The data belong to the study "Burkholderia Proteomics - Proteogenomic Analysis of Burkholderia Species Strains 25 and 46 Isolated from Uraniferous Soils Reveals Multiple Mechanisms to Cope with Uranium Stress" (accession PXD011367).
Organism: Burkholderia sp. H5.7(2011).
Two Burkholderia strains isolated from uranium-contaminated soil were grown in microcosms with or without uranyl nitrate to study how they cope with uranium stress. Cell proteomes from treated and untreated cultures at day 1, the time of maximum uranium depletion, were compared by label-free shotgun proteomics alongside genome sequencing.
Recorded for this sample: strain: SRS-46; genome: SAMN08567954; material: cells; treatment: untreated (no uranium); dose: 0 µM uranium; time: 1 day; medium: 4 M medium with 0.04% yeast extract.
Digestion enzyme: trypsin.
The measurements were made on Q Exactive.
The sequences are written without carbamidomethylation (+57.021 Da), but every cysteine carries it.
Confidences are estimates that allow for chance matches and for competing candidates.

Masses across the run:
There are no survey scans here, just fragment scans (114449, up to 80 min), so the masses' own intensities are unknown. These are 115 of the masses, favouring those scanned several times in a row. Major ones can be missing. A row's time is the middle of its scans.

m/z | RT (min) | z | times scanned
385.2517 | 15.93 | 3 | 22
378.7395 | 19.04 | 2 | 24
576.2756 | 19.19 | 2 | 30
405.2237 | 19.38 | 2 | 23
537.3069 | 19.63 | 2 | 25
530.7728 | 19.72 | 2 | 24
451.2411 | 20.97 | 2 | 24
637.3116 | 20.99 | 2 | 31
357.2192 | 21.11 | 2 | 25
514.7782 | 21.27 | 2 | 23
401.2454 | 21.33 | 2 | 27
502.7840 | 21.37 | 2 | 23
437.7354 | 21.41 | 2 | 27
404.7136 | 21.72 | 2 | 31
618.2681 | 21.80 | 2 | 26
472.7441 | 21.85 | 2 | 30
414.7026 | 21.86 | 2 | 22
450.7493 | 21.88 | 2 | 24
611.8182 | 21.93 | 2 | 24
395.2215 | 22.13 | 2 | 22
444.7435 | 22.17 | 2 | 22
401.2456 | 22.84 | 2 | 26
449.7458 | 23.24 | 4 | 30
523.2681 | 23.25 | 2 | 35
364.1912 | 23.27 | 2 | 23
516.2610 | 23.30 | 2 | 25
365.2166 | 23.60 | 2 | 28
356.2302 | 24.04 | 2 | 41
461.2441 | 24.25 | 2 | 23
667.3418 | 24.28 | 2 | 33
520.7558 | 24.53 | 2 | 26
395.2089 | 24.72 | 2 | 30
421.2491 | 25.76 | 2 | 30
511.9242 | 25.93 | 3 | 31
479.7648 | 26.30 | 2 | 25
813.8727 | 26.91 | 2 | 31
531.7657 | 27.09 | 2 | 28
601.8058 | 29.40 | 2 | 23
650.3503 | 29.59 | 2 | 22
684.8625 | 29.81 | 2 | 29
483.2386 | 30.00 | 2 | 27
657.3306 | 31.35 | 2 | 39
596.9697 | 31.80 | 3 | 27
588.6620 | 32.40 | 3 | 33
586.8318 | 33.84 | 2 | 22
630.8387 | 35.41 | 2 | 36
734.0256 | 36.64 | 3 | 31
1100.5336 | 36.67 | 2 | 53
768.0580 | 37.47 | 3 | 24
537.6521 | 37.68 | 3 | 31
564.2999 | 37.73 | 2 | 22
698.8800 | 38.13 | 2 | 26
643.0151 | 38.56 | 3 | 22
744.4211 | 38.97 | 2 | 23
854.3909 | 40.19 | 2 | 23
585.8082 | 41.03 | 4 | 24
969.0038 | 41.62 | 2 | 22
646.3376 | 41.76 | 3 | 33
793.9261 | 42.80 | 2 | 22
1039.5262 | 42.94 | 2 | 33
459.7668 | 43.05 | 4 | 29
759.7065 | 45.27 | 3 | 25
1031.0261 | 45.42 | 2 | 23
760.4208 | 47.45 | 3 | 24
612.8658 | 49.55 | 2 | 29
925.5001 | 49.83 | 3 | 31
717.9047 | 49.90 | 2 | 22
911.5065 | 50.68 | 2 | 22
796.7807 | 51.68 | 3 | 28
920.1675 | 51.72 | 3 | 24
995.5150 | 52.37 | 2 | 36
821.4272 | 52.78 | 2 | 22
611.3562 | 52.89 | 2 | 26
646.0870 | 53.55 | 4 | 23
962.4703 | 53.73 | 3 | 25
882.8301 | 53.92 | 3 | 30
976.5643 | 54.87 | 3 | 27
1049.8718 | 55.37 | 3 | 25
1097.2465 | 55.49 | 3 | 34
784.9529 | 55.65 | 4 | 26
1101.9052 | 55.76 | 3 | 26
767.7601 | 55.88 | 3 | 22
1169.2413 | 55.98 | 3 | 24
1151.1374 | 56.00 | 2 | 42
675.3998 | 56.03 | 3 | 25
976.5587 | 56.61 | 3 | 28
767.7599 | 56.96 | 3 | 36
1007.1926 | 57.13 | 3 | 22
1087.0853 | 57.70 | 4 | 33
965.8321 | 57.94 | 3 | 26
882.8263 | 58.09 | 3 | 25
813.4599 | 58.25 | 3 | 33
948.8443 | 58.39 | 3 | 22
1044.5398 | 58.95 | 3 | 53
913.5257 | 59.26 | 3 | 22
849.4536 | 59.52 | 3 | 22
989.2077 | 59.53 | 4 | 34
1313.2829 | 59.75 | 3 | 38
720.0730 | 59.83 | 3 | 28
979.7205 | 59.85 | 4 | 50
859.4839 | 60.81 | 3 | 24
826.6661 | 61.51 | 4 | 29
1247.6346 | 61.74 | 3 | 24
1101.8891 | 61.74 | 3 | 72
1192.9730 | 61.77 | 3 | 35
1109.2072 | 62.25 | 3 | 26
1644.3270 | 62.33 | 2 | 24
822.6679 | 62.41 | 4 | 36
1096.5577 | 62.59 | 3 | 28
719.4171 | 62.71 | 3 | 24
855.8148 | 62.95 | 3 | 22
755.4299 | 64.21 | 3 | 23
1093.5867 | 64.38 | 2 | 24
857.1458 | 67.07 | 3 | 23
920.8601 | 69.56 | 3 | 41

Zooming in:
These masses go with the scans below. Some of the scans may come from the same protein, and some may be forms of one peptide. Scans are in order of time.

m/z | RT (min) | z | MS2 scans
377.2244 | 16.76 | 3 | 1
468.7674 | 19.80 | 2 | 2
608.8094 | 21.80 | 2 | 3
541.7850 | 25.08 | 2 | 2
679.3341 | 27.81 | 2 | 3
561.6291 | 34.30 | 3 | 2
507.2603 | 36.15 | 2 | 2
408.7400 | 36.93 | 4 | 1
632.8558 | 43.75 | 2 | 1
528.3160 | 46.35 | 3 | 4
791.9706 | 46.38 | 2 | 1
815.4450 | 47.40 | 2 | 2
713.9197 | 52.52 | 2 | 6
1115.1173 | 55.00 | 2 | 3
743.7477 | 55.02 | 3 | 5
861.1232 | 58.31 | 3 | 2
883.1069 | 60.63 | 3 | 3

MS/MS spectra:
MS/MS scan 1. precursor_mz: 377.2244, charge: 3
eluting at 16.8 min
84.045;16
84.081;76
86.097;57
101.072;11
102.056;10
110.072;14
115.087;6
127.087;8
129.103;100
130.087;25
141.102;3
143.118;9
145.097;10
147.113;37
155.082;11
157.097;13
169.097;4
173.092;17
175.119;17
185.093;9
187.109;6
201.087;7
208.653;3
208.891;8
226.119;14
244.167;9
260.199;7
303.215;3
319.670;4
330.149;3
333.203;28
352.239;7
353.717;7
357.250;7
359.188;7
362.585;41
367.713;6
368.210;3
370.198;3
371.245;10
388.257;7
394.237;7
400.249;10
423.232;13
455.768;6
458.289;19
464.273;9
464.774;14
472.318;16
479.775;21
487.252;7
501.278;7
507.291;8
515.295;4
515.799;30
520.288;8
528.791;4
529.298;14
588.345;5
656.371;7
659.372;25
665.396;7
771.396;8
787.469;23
Ranked matches: {"VDKKAEAGAIK": "99%"}
From: 3-dehydroquinate synthase (aroB, A0AB73FYP3, Burkholderia ubonensis)
Fragment ions:
84.045 immonium E-H2O
84.081 immonium K-NH3
86.097 immonium L/I
102.056 immonium E
129.103 y1-H2O
130.087 y1-NH3
147.113 y1
187.109 a2
260.199 y2
388.257 y4
394.237 y8^2
458.289 y9^2
507.291 y10-NH3^2
515.799 y10^2
588.345 y6
659.372 y7
787.469 y8

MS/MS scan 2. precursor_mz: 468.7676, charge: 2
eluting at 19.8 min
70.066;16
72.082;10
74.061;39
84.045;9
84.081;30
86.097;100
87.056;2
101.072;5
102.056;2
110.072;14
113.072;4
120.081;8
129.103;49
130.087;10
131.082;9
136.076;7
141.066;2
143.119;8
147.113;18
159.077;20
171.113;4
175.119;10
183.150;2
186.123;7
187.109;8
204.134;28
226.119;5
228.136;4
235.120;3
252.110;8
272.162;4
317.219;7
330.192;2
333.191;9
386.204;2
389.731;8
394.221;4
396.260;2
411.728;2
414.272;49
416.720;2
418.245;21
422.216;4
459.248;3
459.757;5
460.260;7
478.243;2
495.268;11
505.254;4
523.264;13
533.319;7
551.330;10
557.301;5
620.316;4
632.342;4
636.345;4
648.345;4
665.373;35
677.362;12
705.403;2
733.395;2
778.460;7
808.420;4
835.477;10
Ranked matches: {"TGINHPLGK": "99%"}
From: 3-dehydroquinate synthase (aroB, A0AB73FYP3, Burkholderia ubonensis)
Fragment ions:
70.066 immonium P
74.061 a1
84.081 immonium K-NH3
86.097 immonium L/I
87.056 immonium N
110.072 immonium H
129.103 y1-H2O
130.087 y1-NH3
131.082 a2
141.066 b2-H2O
143.119 int. GI-CO
147.113 y1
159.077 b2
171.113 int. GI
186.123 y2-H2O
187.109 y2-NH3
204.134 y2
228.136 int. IN
235.120 int. HP
252.110 int. NH
272.162 b3
317.219 y3
333.191 y6^2
386.204 b4
389.731 y7^2
396.260 y4-H2O
414.272 y4
418.245 y8^2
422.216 int. GINH
459.757 parent-H2O^2
495.268 a5
505.254 b5-H2O
523.264 b5
551.330 y5
620.316 b6
648.345 y6-NH3
665.373 y6
705.403 a7
733.395 b7
778.460 y7
835.477 y8

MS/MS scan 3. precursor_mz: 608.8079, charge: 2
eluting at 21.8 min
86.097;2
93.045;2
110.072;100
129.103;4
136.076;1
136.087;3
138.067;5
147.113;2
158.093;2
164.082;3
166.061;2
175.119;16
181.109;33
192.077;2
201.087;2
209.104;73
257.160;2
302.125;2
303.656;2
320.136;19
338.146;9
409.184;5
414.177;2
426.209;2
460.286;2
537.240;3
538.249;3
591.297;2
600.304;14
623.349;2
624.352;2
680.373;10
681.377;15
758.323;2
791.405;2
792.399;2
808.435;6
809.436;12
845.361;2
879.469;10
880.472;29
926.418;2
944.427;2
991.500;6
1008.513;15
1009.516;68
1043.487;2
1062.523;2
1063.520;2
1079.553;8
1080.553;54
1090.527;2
Ranked matches: {"HAEAQGYSVVR": "99%"}
From: Methionine aminopeptidase (map, A0A1R1JEM9, Burkholderia ubonensis)
Fragment ions:
110.072 immonium H
136.076 immonium Y
158.093 y1-NH3
175.119 y1
181.109 a2
201.087 int. AE
209.104 b2
257.160 y2-NH3
320.136 b3-H2O
338.146 b3
409.184 b4
460.286 y4
537.240 b5
623.349 y5
680.373 y6
791.405 y7-NH3
808.435 y7
879.469 y8
1008.513 y9
1062.523 y10-NH3
1063.520 y10-NH3 13C
1079.553 y10

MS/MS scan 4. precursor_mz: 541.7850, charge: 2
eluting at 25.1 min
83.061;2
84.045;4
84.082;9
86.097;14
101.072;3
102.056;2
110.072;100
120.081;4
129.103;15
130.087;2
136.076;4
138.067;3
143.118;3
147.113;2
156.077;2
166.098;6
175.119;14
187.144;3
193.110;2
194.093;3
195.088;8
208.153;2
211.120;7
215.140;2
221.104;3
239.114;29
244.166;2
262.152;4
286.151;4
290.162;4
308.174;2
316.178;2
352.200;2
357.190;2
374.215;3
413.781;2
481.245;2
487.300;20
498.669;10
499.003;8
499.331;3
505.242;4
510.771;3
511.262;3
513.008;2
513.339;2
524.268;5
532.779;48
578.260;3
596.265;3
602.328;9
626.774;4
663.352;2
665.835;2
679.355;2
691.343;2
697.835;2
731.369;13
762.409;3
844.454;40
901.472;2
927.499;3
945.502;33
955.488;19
Ranked matches: no reliable match

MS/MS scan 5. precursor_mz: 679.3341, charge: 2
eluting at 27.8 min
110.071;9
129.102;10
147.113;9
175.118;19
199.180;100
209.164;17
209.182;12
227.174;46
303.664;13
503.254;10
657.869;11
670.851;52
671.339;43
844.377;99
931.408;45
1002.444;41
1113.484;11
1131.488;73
Ranked matches: {"LIEASPEDEAGAR": "99%"}
From: Uncharacterized protein (WJ35_21715, A0A1B4LKG6, Burkholderia ubonensis)
Fragment ions:
175.118 y1
199.180 a2
209.164 b2-H2O
227.174 b2
503.254 y5
844.377 y8
931.408 y9
1002.444 y10
1113.484 y11-H2O
1131.488 y11

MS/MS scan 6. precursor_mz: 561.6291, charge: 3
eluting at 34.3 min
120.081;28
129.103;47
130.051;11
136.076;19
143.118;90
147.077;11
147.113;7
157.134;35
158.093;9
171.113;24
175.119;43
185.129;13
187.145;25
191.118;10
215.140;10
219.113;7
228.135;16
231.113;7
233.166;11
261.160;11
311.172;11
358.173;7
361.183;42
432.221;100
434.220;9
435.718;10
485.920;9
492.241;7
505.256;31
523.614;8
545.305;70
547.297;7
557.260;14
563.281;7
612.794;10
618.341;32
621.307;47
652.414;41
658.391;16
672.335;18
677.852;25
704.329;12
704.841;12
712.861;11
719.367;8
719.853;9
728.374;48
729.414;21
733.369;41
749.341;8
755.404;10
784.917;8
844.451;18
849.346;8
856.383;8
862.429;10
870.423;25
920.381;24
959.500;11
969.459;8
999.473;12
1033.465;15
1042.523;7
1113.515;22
Ranked matches: {"(carb)-AITLKNEHDIAQMR": "85%"}
From: Methionine aminopeptidase (map, A0A1R1JEM9, Burkholderia ubonensis)
Fragment ions:
158.093 y1-NH3
175.119 y1
228.135 b2
311.172 b3-H2O
434.220 y3
435.718 y7^2
485.920 y12^3
505.256 y4
523.614 y13^3
557.260 y9^2
612.794 y10-NH3^2
618.341 y5
621.307 y10^2
677.852 y11^2
719.367 y12-H2O^2
728.374 y12^2
733.369 y6
784.917 y13^2
870.423 y7
999.473 y8
1113.515 y9

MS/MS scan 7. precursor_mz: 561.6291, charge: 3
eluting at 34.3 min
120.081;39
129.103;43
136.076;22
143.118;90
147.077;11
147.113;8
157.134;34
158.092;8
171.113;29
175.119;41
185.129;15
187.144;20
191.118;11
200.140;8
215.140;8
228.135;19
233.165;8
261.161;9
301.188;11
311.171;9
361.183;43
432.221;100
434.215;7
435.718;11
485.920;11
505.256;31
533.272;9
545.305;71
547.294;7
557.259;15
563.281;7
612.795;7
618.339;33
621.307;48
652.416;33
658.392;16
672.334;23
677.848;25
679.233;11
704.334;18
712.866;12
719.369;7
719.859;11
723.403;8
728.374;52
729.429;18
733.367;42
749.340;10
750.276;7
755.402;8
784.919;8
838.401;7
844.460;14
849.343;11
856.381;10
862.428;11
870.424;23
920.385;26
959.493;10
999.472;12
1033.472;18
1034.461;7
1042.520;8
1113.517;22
The same precursor as scan 6 and at about the same time. Recurring here: that scan's y8, y9, y9^2, y10^2, y11^2, y12^2, y12^3 and y13^2.
Ranked matches: {"(carb)-AITLKNEHDIAQMR": "85%"}
From: Methionine aminopeptidase (map, A0A1R1JEM9, Burkholderia ubonensis)
Fragment ions:
158.092 y1-NH3
175.119 y1
200.140 a2
228.135 b2
301.188 a3
311.171 b3-H2O
434.215 y3
435.718 y7^2
485.920 y12^3
505.256 y4
533.272 b9^2
557.259 y9^2
612.795 y10-NH3^2
618.339 y5
621.307 y10^2
677.848 y11^2
719.369 y12-H2O^2
719.859 y12-NH3^2
728.374 y12^2
733.367 y6
784.919 y13^2
870.424 y7
999.472 y8
1113.517 y9

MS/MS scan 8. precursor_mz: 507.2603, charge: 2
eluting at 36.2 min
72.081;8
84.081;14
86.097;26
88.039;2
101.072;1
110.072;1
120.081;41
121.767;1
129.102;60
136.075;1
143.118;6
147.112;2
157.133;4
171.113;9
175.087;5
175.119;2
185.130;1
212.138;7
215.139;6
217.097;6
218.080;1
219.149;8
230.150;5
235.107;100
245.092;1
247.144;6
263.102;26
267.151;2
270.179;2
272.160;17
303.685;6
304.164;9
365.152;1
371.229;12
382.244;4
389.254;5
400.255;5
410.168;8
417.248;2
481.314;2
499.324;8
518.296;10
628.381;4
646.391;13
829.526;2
Ranked matches: no confident match

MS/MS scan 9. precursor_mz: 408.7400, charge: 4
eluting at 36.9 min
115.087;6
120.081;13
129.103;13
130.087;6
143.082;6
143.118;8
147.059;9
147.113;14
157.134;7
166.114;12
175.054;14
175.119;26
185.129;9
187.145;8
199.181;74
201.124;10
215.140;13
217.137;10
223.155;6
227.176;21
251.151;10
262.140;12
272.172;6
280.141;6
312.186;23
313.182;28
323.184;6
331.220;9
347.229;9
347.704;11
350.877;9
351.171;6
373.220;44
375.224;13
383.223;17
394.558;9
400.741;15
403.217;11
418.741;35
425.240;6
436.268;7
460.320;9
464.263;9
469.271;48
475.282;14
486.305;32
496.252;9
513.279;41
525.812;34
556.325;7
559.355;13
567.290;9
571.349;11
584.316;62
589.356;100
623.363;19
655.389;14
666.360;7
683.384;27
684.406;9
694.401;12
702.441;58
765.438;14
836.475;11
Ranked matches: {"QRLDAVIAAAHLPTR": "99%"}
From: 3-dehydroquinate synthase (aroB, A0AB73FYP3, Burkholderia ubonensis)
Fragment ions:
115.087 int. AA-CO
143.082 int. AA
157.134 int. IA-CO
175.119 y1
185.129 int. IA
223.155 int. HL-CO
251.151 int. HL
280.141 int. AAH
312.186 y5^2
347.704 y6^2
373.220 y3
383.223 y7^2
418.741 y8^2
475.282 y9^2
486.305 y4
496.252 b4-NH3
513.279 b4
556.325 a5
567.290 b5-NH3
584.316 b5
623.363 y5
655.389 a6
666.360 b6-NH3
683.384 b6
694.401 y6
765.438 y7
836.475 y8

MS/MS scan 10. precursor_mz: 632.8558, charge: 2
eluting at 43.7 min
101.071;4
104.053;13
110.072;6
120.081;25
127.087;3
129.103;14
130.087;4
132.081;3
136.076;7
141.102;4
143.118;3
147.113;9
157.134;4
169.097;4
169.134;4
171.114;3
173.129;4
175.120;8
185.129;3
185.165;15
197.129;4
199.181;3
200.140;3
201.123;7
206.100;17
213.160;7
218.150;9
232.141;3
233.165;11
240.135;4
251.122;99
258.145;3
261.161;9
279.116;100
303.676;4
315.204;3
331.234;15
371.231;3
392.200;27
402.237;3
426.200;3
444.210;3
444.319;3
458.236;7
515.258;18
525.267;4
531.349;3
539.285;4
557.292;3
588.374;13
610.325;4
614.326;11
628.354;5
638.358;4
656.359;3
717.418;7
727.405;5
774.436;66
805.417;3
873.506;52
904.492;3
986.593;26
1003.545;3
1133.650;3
Ranked matches: {"MFIVGEGSILAK": "99%"}
From: Methionine aminopeptidase (map, A0A1R1JEM9, Burkholderia ubonensis)
Fragment ions:
104.053 immonium M
120.081 immonium F
129.103 y1-H2O
130.087 y1-NH3
147.113 y1
157.134 int. LA-CO
185.129 int. LA
185.165 int. IV-CO
200.140 y2-H2O
201.123 y2-NH3
213.160 int. IV
218.150 y2
233.165 int. FI-CO
240.135 int. GSI-H2O
251.122 a2
258.145 int. GSI
261.161 int. FI
279.116 b2
331.234 y3
371.231 int. GSIL
392.200 b3
444.319 y4
531.349 y5
588.374 y6
717.418 y7
774.436 y8
873.506 y9
986.593 y10
1133.650 y11

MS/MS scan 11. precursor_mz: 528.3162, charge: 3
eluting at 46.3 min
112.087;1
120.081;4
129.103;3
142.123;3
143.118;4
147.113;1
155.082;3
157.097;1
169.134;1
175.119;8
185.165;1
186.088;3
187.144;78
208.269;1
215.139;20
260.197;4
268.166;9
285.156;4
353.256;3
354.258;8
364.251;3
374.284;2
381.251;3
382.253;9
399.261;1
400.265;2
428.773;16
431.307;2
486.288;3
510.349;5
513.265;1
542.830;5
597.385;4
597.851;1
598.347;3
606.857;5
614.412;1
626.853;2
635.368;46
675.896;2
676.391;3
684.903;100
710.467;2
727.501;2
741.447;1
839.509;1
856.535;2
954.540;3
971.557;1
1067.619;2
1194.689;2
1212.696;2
Ranked matches: {"TIVGQLDELGLLRR": "99%"}
From: Uncharacterized protein (WJ35_21715, A0A1B4LKG6, Burkholderia ubonensis)
Fragment ions:
112.087 immonium R-NH3
129.103 int. VG-CO
157.097 int. VG
175.119 y1
186.088 int. GQ
187.144 a2
215.139 b2
285.156 int. VGQ
364.251 y6^2
428.773 y7^2
486.288 y8^2
542.830 y9^2
597.385 y5-NH3
597.851 y10-H2O^2
598.347 y10-NH3^2
606.857 y10^2
614.412 y5
626.853 y11-NH3^2
635.368 y11^2
675.896 y12-H2O^2
676.391 y12-NH3^2
684.903 y12^2
710.467 y6-NH3
727.501 y6
741.447 y13^2
839.509 y7-NH3
856.535 y7
954.540 y8-NH3
971.557 y8
1067.619 y9-NH3
1194.689 y10-H2O
1212.696 y10

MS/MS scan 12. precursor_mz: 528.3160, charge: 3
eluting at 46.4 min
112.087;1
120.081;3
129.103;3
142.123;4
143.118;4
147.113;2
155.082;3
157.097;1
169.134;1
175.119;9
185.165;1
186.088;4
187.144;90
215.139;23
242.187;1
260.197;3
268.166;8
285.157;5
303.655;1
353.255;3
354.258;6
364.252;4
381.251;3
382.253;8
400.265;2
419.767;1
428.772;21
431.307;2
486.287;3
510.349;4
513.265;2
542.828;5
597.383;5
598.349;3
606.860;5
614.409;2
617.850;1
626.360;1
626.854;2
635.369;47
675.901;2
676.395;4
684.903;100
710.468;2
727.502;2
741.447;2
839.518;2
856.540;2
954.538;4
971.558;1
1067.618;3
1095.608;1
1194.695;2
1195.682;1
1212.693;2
The same precursor as scan 11 and at about the same time. Recurring here: that scan's y7^2, y8, y8^2, y9^2, y10^2, y11^2, y12^2 and y13^2.
Ranked matches: {"TIVGQLDELGLLRR": "99%"}
From: Uncharacterized protein (WJ35_21715, A0A1B4LKG6, Burkholderia ubonensis)
Fragment ions:
112.087 immonium R-NH3
129.103 int. VG-CO
157.097 int. VG
175.119 y1
186.088 int. GQ
187.144 a2
215.139 b2
285.157 int. VGQ
364.252 y6^2
419.767 y7-H2O^2
428.772 y7^2
486.287 y8^2
542.828 y9^2
597.383 y5-NH3
598.349 y10-NH3^2
606.860 y10^2
614.409 y5
626.360 y11-H2O^2
626.854 y11-NH3^2
635.369 y11^2
675.901 y12-H2O^2
676.395 y12-NH3^2
684.903 y12^2
710.468 y6-NH3
727.502 y6
741.447 y13^2
839.518 y7-NH3
856.540 y7
954.538 y8-NH3
971.558 y8
1067.618 y9-NH3
1194.695 y10-H2O
1195.682 y10-NH3

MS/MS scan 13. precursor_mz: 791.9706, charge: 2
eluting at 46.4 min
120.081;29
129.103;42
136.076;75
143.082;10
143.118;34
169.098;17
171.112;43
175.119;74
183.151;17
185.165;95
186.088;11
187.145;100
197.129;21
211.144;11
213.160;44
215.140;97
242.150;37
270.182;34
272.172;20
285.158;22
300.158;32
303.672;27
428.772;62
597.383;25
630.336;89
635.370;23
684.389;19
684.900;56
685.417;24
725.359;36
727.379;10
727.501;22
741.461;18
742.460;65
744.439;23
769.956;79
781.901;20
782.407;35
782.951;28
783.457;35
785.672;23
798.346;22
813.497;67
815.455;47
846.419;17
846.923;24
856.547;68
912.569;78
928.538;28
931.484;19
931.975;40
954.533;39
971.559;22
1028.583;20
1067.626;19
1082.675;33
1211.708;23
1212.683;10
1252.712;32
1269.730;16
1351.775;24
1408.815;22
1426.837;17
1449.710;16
Same neutral mass as scan 11, in a different charge state and at about the same time. Shared peaks include scan 11's y1, y6, y7, y7^2, y8, y10, y11^2 and y12^2.
Ranked matches: {"TIVGQLDELGLLRR": "99%"}
From: Uncharacterized protein (WJ35_21715, A0A1B4LKG6, Burkholderia ubonensis)
Fragment ions:
175.119 y1
187.145 a2
197.129 b2-H2O
215.140 b2
270.182 int. IVG
285.158 int. VGQ
300.158 int. ELG
428.772 y7^2
597.383 y5-NH3
635.370 y11^2
684.900 y12^2
727.501 y6
782.951 parent-H2O^2
783.457 parent-NH3^2
856.547 y7
954.533 y8-NH3
971.559 y8
1067.626 y9-NH3
1212.683 y10
1252.712 b12
1269.730 y11
1351.775 y12-NH3
1408.815 b13

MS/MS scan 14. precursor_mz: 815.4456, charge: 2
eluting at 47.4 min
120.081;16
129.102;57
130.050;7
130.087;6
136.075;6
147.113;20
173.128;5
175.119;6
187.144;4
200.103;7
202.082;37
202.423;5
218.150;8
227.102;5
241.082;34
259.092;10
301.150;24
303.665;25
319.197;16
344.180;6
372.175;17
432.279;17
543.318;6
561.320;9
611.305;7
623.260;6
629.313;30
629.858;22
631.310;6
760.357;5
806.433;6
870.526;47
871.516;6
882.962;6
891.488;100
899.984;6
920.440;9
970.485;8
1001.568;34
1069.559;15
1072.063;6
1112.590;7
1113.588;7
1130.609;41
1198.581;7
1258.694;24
Ranked matches: {"(ac)-SEIKEMPLVELTAK": "99%"}
From: Zinc-finger domain protein (DM43_5454, A0AA88Z4L4, Burkholderia cepacia)
Fragment ions:
129.102 y1-H2O
130.050 b1
130.087 y1-NH3
147.113 y1
218.150 y2
241.082 b2-H2O
259.092 b2
319.197 y3
344.180 a3
372.175 b3
432.279 y4
543.318 y5-H2O
561.320 y5
611.305 b5-H2O
629.313 b5
629.858 y11^2
760.357 b6
806.433 parent-H2O^2
870.526 y8
970.485 b8
1001.568 y9
1069.559 b9
1112.590 y10-H2O
1113.588 y10-NH3
1130.609 y10
1198.581 b10
1258.694 y11

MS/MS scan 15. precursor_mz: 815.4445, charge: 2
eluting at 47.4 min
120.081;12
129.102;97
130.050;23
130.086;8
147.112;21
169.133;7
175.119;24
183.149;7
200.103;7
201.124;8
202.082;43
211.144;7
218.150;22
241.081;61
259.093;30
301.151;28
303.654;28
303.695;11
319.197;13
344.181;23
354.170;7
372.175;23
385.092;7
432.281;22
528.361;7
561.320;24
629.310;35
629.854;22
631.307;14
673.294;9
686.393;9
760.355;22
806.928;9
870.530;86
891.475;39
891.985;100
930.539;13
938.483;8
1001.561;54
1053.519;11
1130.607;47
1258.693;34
The same precursor as scan 14 and at about the same time. Recurring here: that scan's y3, y4, y5, y8, y9, y10, y11 and y11^2.
Ranked matches: {"(ac)-SEIKEMPLVELTAK": "99%"}
From: Zinc-finger domain protein (DM43_5454, A0AA88Z4L4, Burkholderia cepacia)
Fragment ions:
129.102 y1-H2O
130.050 b1
130.086 y1-NH3
147.112 y1
183.149 int. PL-CO
201.124 y2-NH3
211.144 int. PL
218.150 y2
241.081 b2-H2O
259.093 b2
319.197 y3
344.181 a3
354.170 b3-H2O
372.175 b3
432.281 y4
561.320 y5
629.310 b5
629.854 y11^2
686.393 y12^2
760.355 b6
806.928 parent-NH3^2
870.530 y8
1001.561 y9
1130.607 y10
1258.693 y11

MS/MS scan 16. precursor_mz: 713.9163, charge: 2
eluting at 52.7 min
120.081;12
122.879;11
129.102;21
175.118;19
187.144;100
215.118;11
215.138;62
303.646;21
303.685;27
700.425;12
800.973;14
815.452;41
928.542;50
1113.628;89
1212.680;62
Compared with scan 12, this peptide measures about 156.11 Da lighter. Recurring here: that scan's b2 and y1. Moved by the same mass: that scan's y7 to 700.425 (y6 here), y8 to 815.452 (y7 here).
Ranked matches: {"TIVGQLDELGLLR": "99%"}
From: Uncharacterized protein (WJ35_21715, A0A1B4LKG6, Burkholderia ubonensis)
Fragment ions:
175.118 y1
187.144 a2
215.138 b2
700.425 y6
815.452 y7
928.542 y8
1113.628 y10
1212.680 y11

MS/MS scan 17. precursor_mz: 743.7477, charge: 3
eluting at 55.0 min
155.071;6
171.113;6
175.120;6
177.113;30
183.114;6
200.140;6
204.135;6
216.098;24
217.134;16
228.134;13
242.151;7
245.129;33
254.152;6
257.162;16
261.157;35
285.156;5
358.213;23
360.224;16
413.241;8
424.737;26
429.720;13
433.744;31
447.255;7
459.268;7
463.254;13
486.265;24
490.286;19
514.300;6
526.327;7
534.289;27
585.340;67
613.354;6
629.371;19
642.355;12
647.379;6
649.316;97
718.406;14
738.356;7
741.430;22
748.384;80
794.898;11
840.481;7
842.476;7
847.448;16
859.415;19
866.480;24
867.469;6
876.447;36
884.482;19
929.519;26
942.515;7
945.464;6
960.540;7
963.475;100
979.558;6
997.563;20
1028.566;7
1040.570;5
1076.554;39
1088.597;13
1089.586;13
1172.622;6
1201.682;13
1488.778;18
Ranked matches: {"GVPFIQVPTTLLSQVDSSVGGK": "99%"}
From: 3-dehydroquinate synthase (aroB, A0AB73FYP3, Burkholderia ubonensis)
Fragment ions:
200.140 int. QV-CO
204.135 y2
216.098 int. SQ
217.134 int. PF-CO
228.134 int. QV
242.151 int. IQ
245.129 int. PF
254.152 b3
261.157 y3
358.213 int. PFI
360.224 y4
413.241 int. PTTL
429.720 y9-H2O^2
447.255 y5
514.300 b5
526.327 int. PTTLL
534.289 y6
585.340 int. PFIQV
613.354 int. PTTLLS
642.355 b6
649.316 y7
741.430 b7
748.384 y8
859.415 y9-NH3
876.447 y9
945.464 y10-H2O
963.475 y10
1028.566 y20-NH3^2
1040.570 b10
1076.554 y11
1172.622 y12-NH3
1488.778 y15
Probably co-isolated: EKNVDKDVVLGALEAALASASK (3+), giving y5 463.254, y8 718.406, y9 847.448, y10 960.540, y12 1088.597, y13 1201.682

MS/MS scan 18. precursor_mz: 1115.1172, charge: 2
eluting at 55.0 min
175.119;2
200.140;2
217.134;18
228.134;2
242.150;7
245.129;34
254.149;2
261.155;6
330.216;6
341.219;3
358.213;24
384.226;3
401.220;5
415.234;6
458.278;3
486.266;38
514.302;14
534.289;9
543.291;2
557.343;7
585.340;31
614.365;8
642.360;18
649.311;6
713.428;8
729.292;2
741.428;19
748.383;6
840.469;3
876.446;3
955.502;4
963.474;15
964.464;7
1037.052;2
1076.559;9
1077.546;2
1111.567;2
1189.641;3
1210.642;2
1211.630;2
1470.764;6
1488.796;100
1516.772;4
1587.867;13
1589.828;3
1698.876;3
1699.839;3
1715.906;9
Same neutral mass as scan 17, at another charge and at about the same time. Shared peaks include that scan's y3, y6, y7, y8, y9, y10, y11 and y15.
Ranked matches: {"GVPFIQVPTTLLSQVDSSVGGK": "99%"}
From: 3-dehydroquinate synthase (aroB, A0AB73FYP3, Burkholderia ubonensis)
Fragment ions:
200.140 int. QV-CO
217.134 int. PF-CO
228.134 int. QV
242.150 int. IQ
245.129 int. PF
254.149 b3
261.155 y3
341.219 int. IQV
358.213 int. PFI
401.220 b4
514.302 b5
534.289 y6
585.340 int. PFIQV
614.365 a6
642.360 b6
649.311 y7
741.428 b7
748.383 y8
876.446 y9
963.474 y10
1037.052 y20^2
1076.559 y11
1189.641 y12
1470.764 y15-H2O
1488.796 y15
1587.867 y16
1698.876 y17-NH3
1715.906 y17

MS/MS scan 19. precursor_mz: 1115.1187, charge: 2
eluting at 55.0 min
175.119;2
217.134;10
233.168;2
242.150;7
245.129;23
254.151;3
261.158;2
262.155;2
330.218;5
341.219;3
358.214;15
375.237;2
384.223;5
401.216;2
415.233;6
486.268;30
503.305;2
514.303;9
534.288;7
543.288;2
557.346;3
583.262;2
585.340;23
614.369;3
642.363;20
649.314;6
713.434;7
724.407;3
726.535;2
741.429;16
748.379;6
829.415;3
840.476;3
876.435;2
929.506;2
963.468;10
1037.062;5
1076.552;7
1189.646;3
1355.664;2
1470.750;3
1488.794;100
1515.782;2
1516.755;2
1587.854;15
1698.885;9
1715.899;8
Same neutral mass as scan 17, at another charge and at about the same time. Shared peaks include that scan's y3, y6, y7, y8, y9, y10, y11 and y15.
Ranked matches: {"GVPFIQVPTTLLSQVDSSVGGK": "99%"}
From: 3-dehydroquinate synthase (aroB, A0AB73FYP3, Burkholderia ubonensis)
Fragment ions:
217.134 int. PF-CO
242.150 int. IQ
245.129 int. PF
254.151 b3
261.158 y3
341.219 int. IQV
358.214 int. PFI
401.216 b4
486.268 int. PFIQ
514.303 b5
534.288 y6
585.340 int. PFIQV
614.369 a6
642.363 b6
649.314 y7
713.434 a7
724.407 b7-NH3
741.429 b7
748.379 y8
876.435 y9
963.468 y10
1037.062 y20^2
1076.552 y11
1189.646 y12
1488.794 y15
1587.854 y16
1698.885 y17-NH3
1715.899 y17

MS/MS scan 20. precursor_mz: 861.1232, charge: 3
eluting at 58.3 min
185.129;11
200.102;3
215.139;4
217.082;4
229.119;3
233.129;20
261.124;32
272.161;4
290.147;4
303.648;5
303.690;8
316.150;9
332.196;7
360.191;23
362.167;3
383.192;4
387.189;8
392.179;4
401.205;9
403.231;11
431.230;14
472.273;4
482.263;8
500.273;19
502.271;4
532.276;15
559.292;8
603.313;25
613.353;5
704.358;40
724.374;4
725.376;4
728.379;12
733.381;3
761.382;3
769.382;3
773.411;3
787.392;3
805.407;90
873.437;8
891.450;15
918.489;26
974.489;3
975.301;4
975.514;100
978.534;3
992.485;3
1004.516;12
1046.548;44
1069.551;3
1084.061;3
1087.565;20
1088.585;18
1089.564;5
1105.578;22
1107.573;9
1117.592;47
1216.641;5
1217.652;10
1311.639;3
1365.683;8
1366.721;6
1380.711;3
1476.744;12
Ranked matches: {"LASEVLDYLTPYVAAGITTAELDR": "99%"}
From: Methionine aminopeptidase (map, A0A1R1JEM9, Burkholderia ubonensis)
Fragment ions:
185.129 b2
200.102 int. AAG
215.139 int. LT
217.082 int. SE
229.119 int. EV
233.129 int. PY-CO
261.124 int. PY
272.161 b3
290.147 y2
316.150 int. SEV
360.191 int. PYV
383.192 b4-H2O
387.189 int. ASEV
392.179 int. LDY
401.205 b4
403.231 y3
431.230 int. PYVA
482.263 b5-H2O
500.273 b5
532.276 y4
559.292 y11^2
603.313 y5
613.353 b6
704.358 y6
728.379 b7
787.392 y7-H2O
805.407 y7
873.437 b8-H2O
891.450 b8
918.489 y8
975.514 y9
1004.516 b9
1046.548 y10
1087.565 b10-H2O
1105.578 b10
1117.592 y11
1216.641 y12
1365.683 b12

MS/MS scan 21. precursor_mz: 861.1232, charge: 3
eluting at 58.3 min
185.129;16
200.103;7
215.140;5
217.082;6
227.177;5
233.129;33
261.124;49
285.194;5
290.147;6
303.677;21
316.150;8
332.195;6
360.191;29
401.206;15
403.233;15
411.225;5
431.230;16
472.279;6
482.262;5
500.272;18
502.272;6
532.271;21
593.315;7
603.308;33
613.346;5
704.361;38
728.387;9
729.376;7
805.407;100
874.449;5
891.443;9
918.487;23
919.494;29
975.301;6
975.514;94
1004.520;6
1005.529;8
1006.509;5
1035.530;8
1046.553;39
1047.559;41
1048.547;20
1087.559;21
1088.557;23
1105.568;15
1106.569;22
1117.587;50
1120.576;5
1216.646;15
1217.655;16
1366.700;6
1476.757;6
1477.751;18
The same precursor as scan 20 and at about the same time. Shared peaks include that scan's y5, y6, y7, y8, y9, y10, y11 and y12.
Ranked matches: {"LASEVLDYLTPYVAAGITTAELDR": "99%"}
From: Methionine aminopeptidase (map, A0A1R1JEM9, Burkholderia ubonensis)
Fragment ions:
185.129 b2
200.103 int. AAG
215.140 int. LT
217.082 int. SE
233.129 int. PY-CO
261.124 int. PY
290.147 y2
316.150 int. SEV
360.191 int. PYV
401.206 b4
403.233 y3
431.230 int. PYVA
472.279 a5
482.262 b5-H2O
500.272 b5
532.271 y4
603.308 y5
613.346 b6
704.361 y6
728.387 b7
805.407 y7
891.443 b8
918.487 y8
975.514 y9
1004.520 b9
1005.529 b9 13C
1046.553 y10
1047.559 y10 13C
1087.559 b10-H2O
1088.557 b10-H2O 13C
1105.568 b10
1117.587 y11
1216.646 y12
1217.655 y12 13C
1476.757 y14

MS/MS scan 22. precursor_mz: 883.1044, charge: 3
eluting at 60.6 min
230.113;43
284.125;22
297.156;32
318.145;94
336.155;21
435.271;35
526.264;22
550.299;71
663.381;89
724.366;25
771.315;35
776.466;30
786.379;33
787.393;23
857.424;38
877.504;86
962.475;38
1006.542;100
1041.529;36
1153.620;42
Ranked matches: {"STFIAGFPGETEEQFETLLDFIR": "90%"}
From: Ribosomal protein uS12 methylthiotransferase RimO (rimO, A0A0J5W8V4, Burkholderia cepacia)
Fragment ions:
284.125 int. PGE
318.145 b3-H2O
336.155 b3
435.271 y3
550.299 y4
663.381 y5
724.366 b7
776.466 y6
962.475 y16^2
1153.620 y9

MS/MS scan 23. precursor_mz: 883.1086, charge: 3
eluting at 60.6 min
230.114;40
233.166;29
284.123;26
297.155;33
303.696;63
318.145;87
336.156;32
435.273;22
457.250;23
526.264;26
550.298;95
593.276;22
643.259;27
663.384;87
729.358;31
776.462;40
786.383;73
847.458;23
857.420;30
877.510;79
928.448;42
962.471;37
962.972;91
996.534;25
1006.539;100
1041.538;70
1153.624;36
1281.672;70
Same precursor as scan 22 and at about the same time. The peaks in common include scan 22's b3, y3, y4, y5, y6, y9 and y16^2.
Ranked matches: {"STFIAGFPGETEEQFETLLDFIR": "90%"}
From: Ribosomal protein uS12 methylthiotransferase RimO (rimO, A0A0J5W8V4, Burkholderia cepacia)
Fragment ions:
284.123 int. PGE
318.145 b3-H2O
336.156 b3
435.273 y3
550.298 y4
643.259 int. PGETEE
663.384 y5
776.462 y6
877.510 y7
962.471 y16^2
1006.539 y8
1153.624 y9
1281.672 y10

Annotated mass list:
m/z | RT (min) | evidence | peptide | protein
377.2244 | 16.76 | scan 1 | VDKKAEAGAIK | aroB
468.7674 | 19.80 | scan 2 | TGINHPLGK | aroB
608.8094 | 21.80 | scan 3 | HAEAQGYSVVR | map
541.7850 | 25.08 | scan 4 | unknown | -
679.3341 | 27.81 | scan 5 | LIEASPEDEAGAR | Uncharacterized protein (A0A1B4LKG6)
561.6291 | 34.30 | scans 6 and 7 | (carb)-AITLKNEHDIAQMR | map
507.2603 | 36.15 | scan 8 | unknown | -
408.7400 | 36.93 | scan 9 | QRLDAVIAAAHLPTR | aroB
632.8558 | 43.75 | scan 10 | MFIVGEGSILAK | map
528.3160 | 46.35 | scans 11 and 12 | TIVGQLDELGLLRR | Uncharacterized protein (A0A1B4LKG6)
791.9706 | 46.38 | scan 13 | TIVGQLDELGLLRR | Uncharacterized protein (A0A1B4LKG6)
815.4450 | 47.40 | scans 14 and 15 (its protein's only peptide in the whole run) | (ac)-SEIKEMPLVELTAK | Zinc-finger domain protein (A0AA88Z4L4) (rests on one peptide)
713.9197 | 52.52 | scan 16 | TIVGQLDELGLLR | Uncharacterized protein (A0A1B4LKG6)
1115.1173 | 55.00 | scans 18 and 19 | GVPFIQVPTTLLSQVDSSVGGK | aroB
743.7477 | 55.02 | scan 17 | GVPFIQVPTTLLSQVDSSVGGK | aroB
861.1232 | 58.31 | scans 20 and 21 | LASEVLDYLTPYVAAGITTAELDR | map
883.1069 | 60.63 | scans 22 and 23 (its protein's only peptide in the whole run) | STFIAGFPGETEEQFETLLDFIR | rimO (rests on one peptide)

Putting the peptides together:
- Scans 1, 2, 9, 17, 18 and 19: 4 peptides of 3-dehydroquinate synthase (aroB, A0AB73FYP3, Burkholderia ubonensis). These scans cover residues 121-151, 291-305 and 320-330 of its 359 residues.
- Scans 3, 6, 7, 10, 20 and 21: 4 peptides of Methionine aminopeptidase (map, A0A1R1JEM9, Burkholderia ubonensis). These scans cover residues 2-15, 20-43, 116-127 and 160-170 of its 271 residues.
- Scans 5, 11, 12, 13 and 16: 3 peptides of Uncharacterized protein (WJ35_21715, A0A1B4LKG6, Burkholderia ubonensis). These scans cover residues 76-89 and 230-242 of its 335 residues.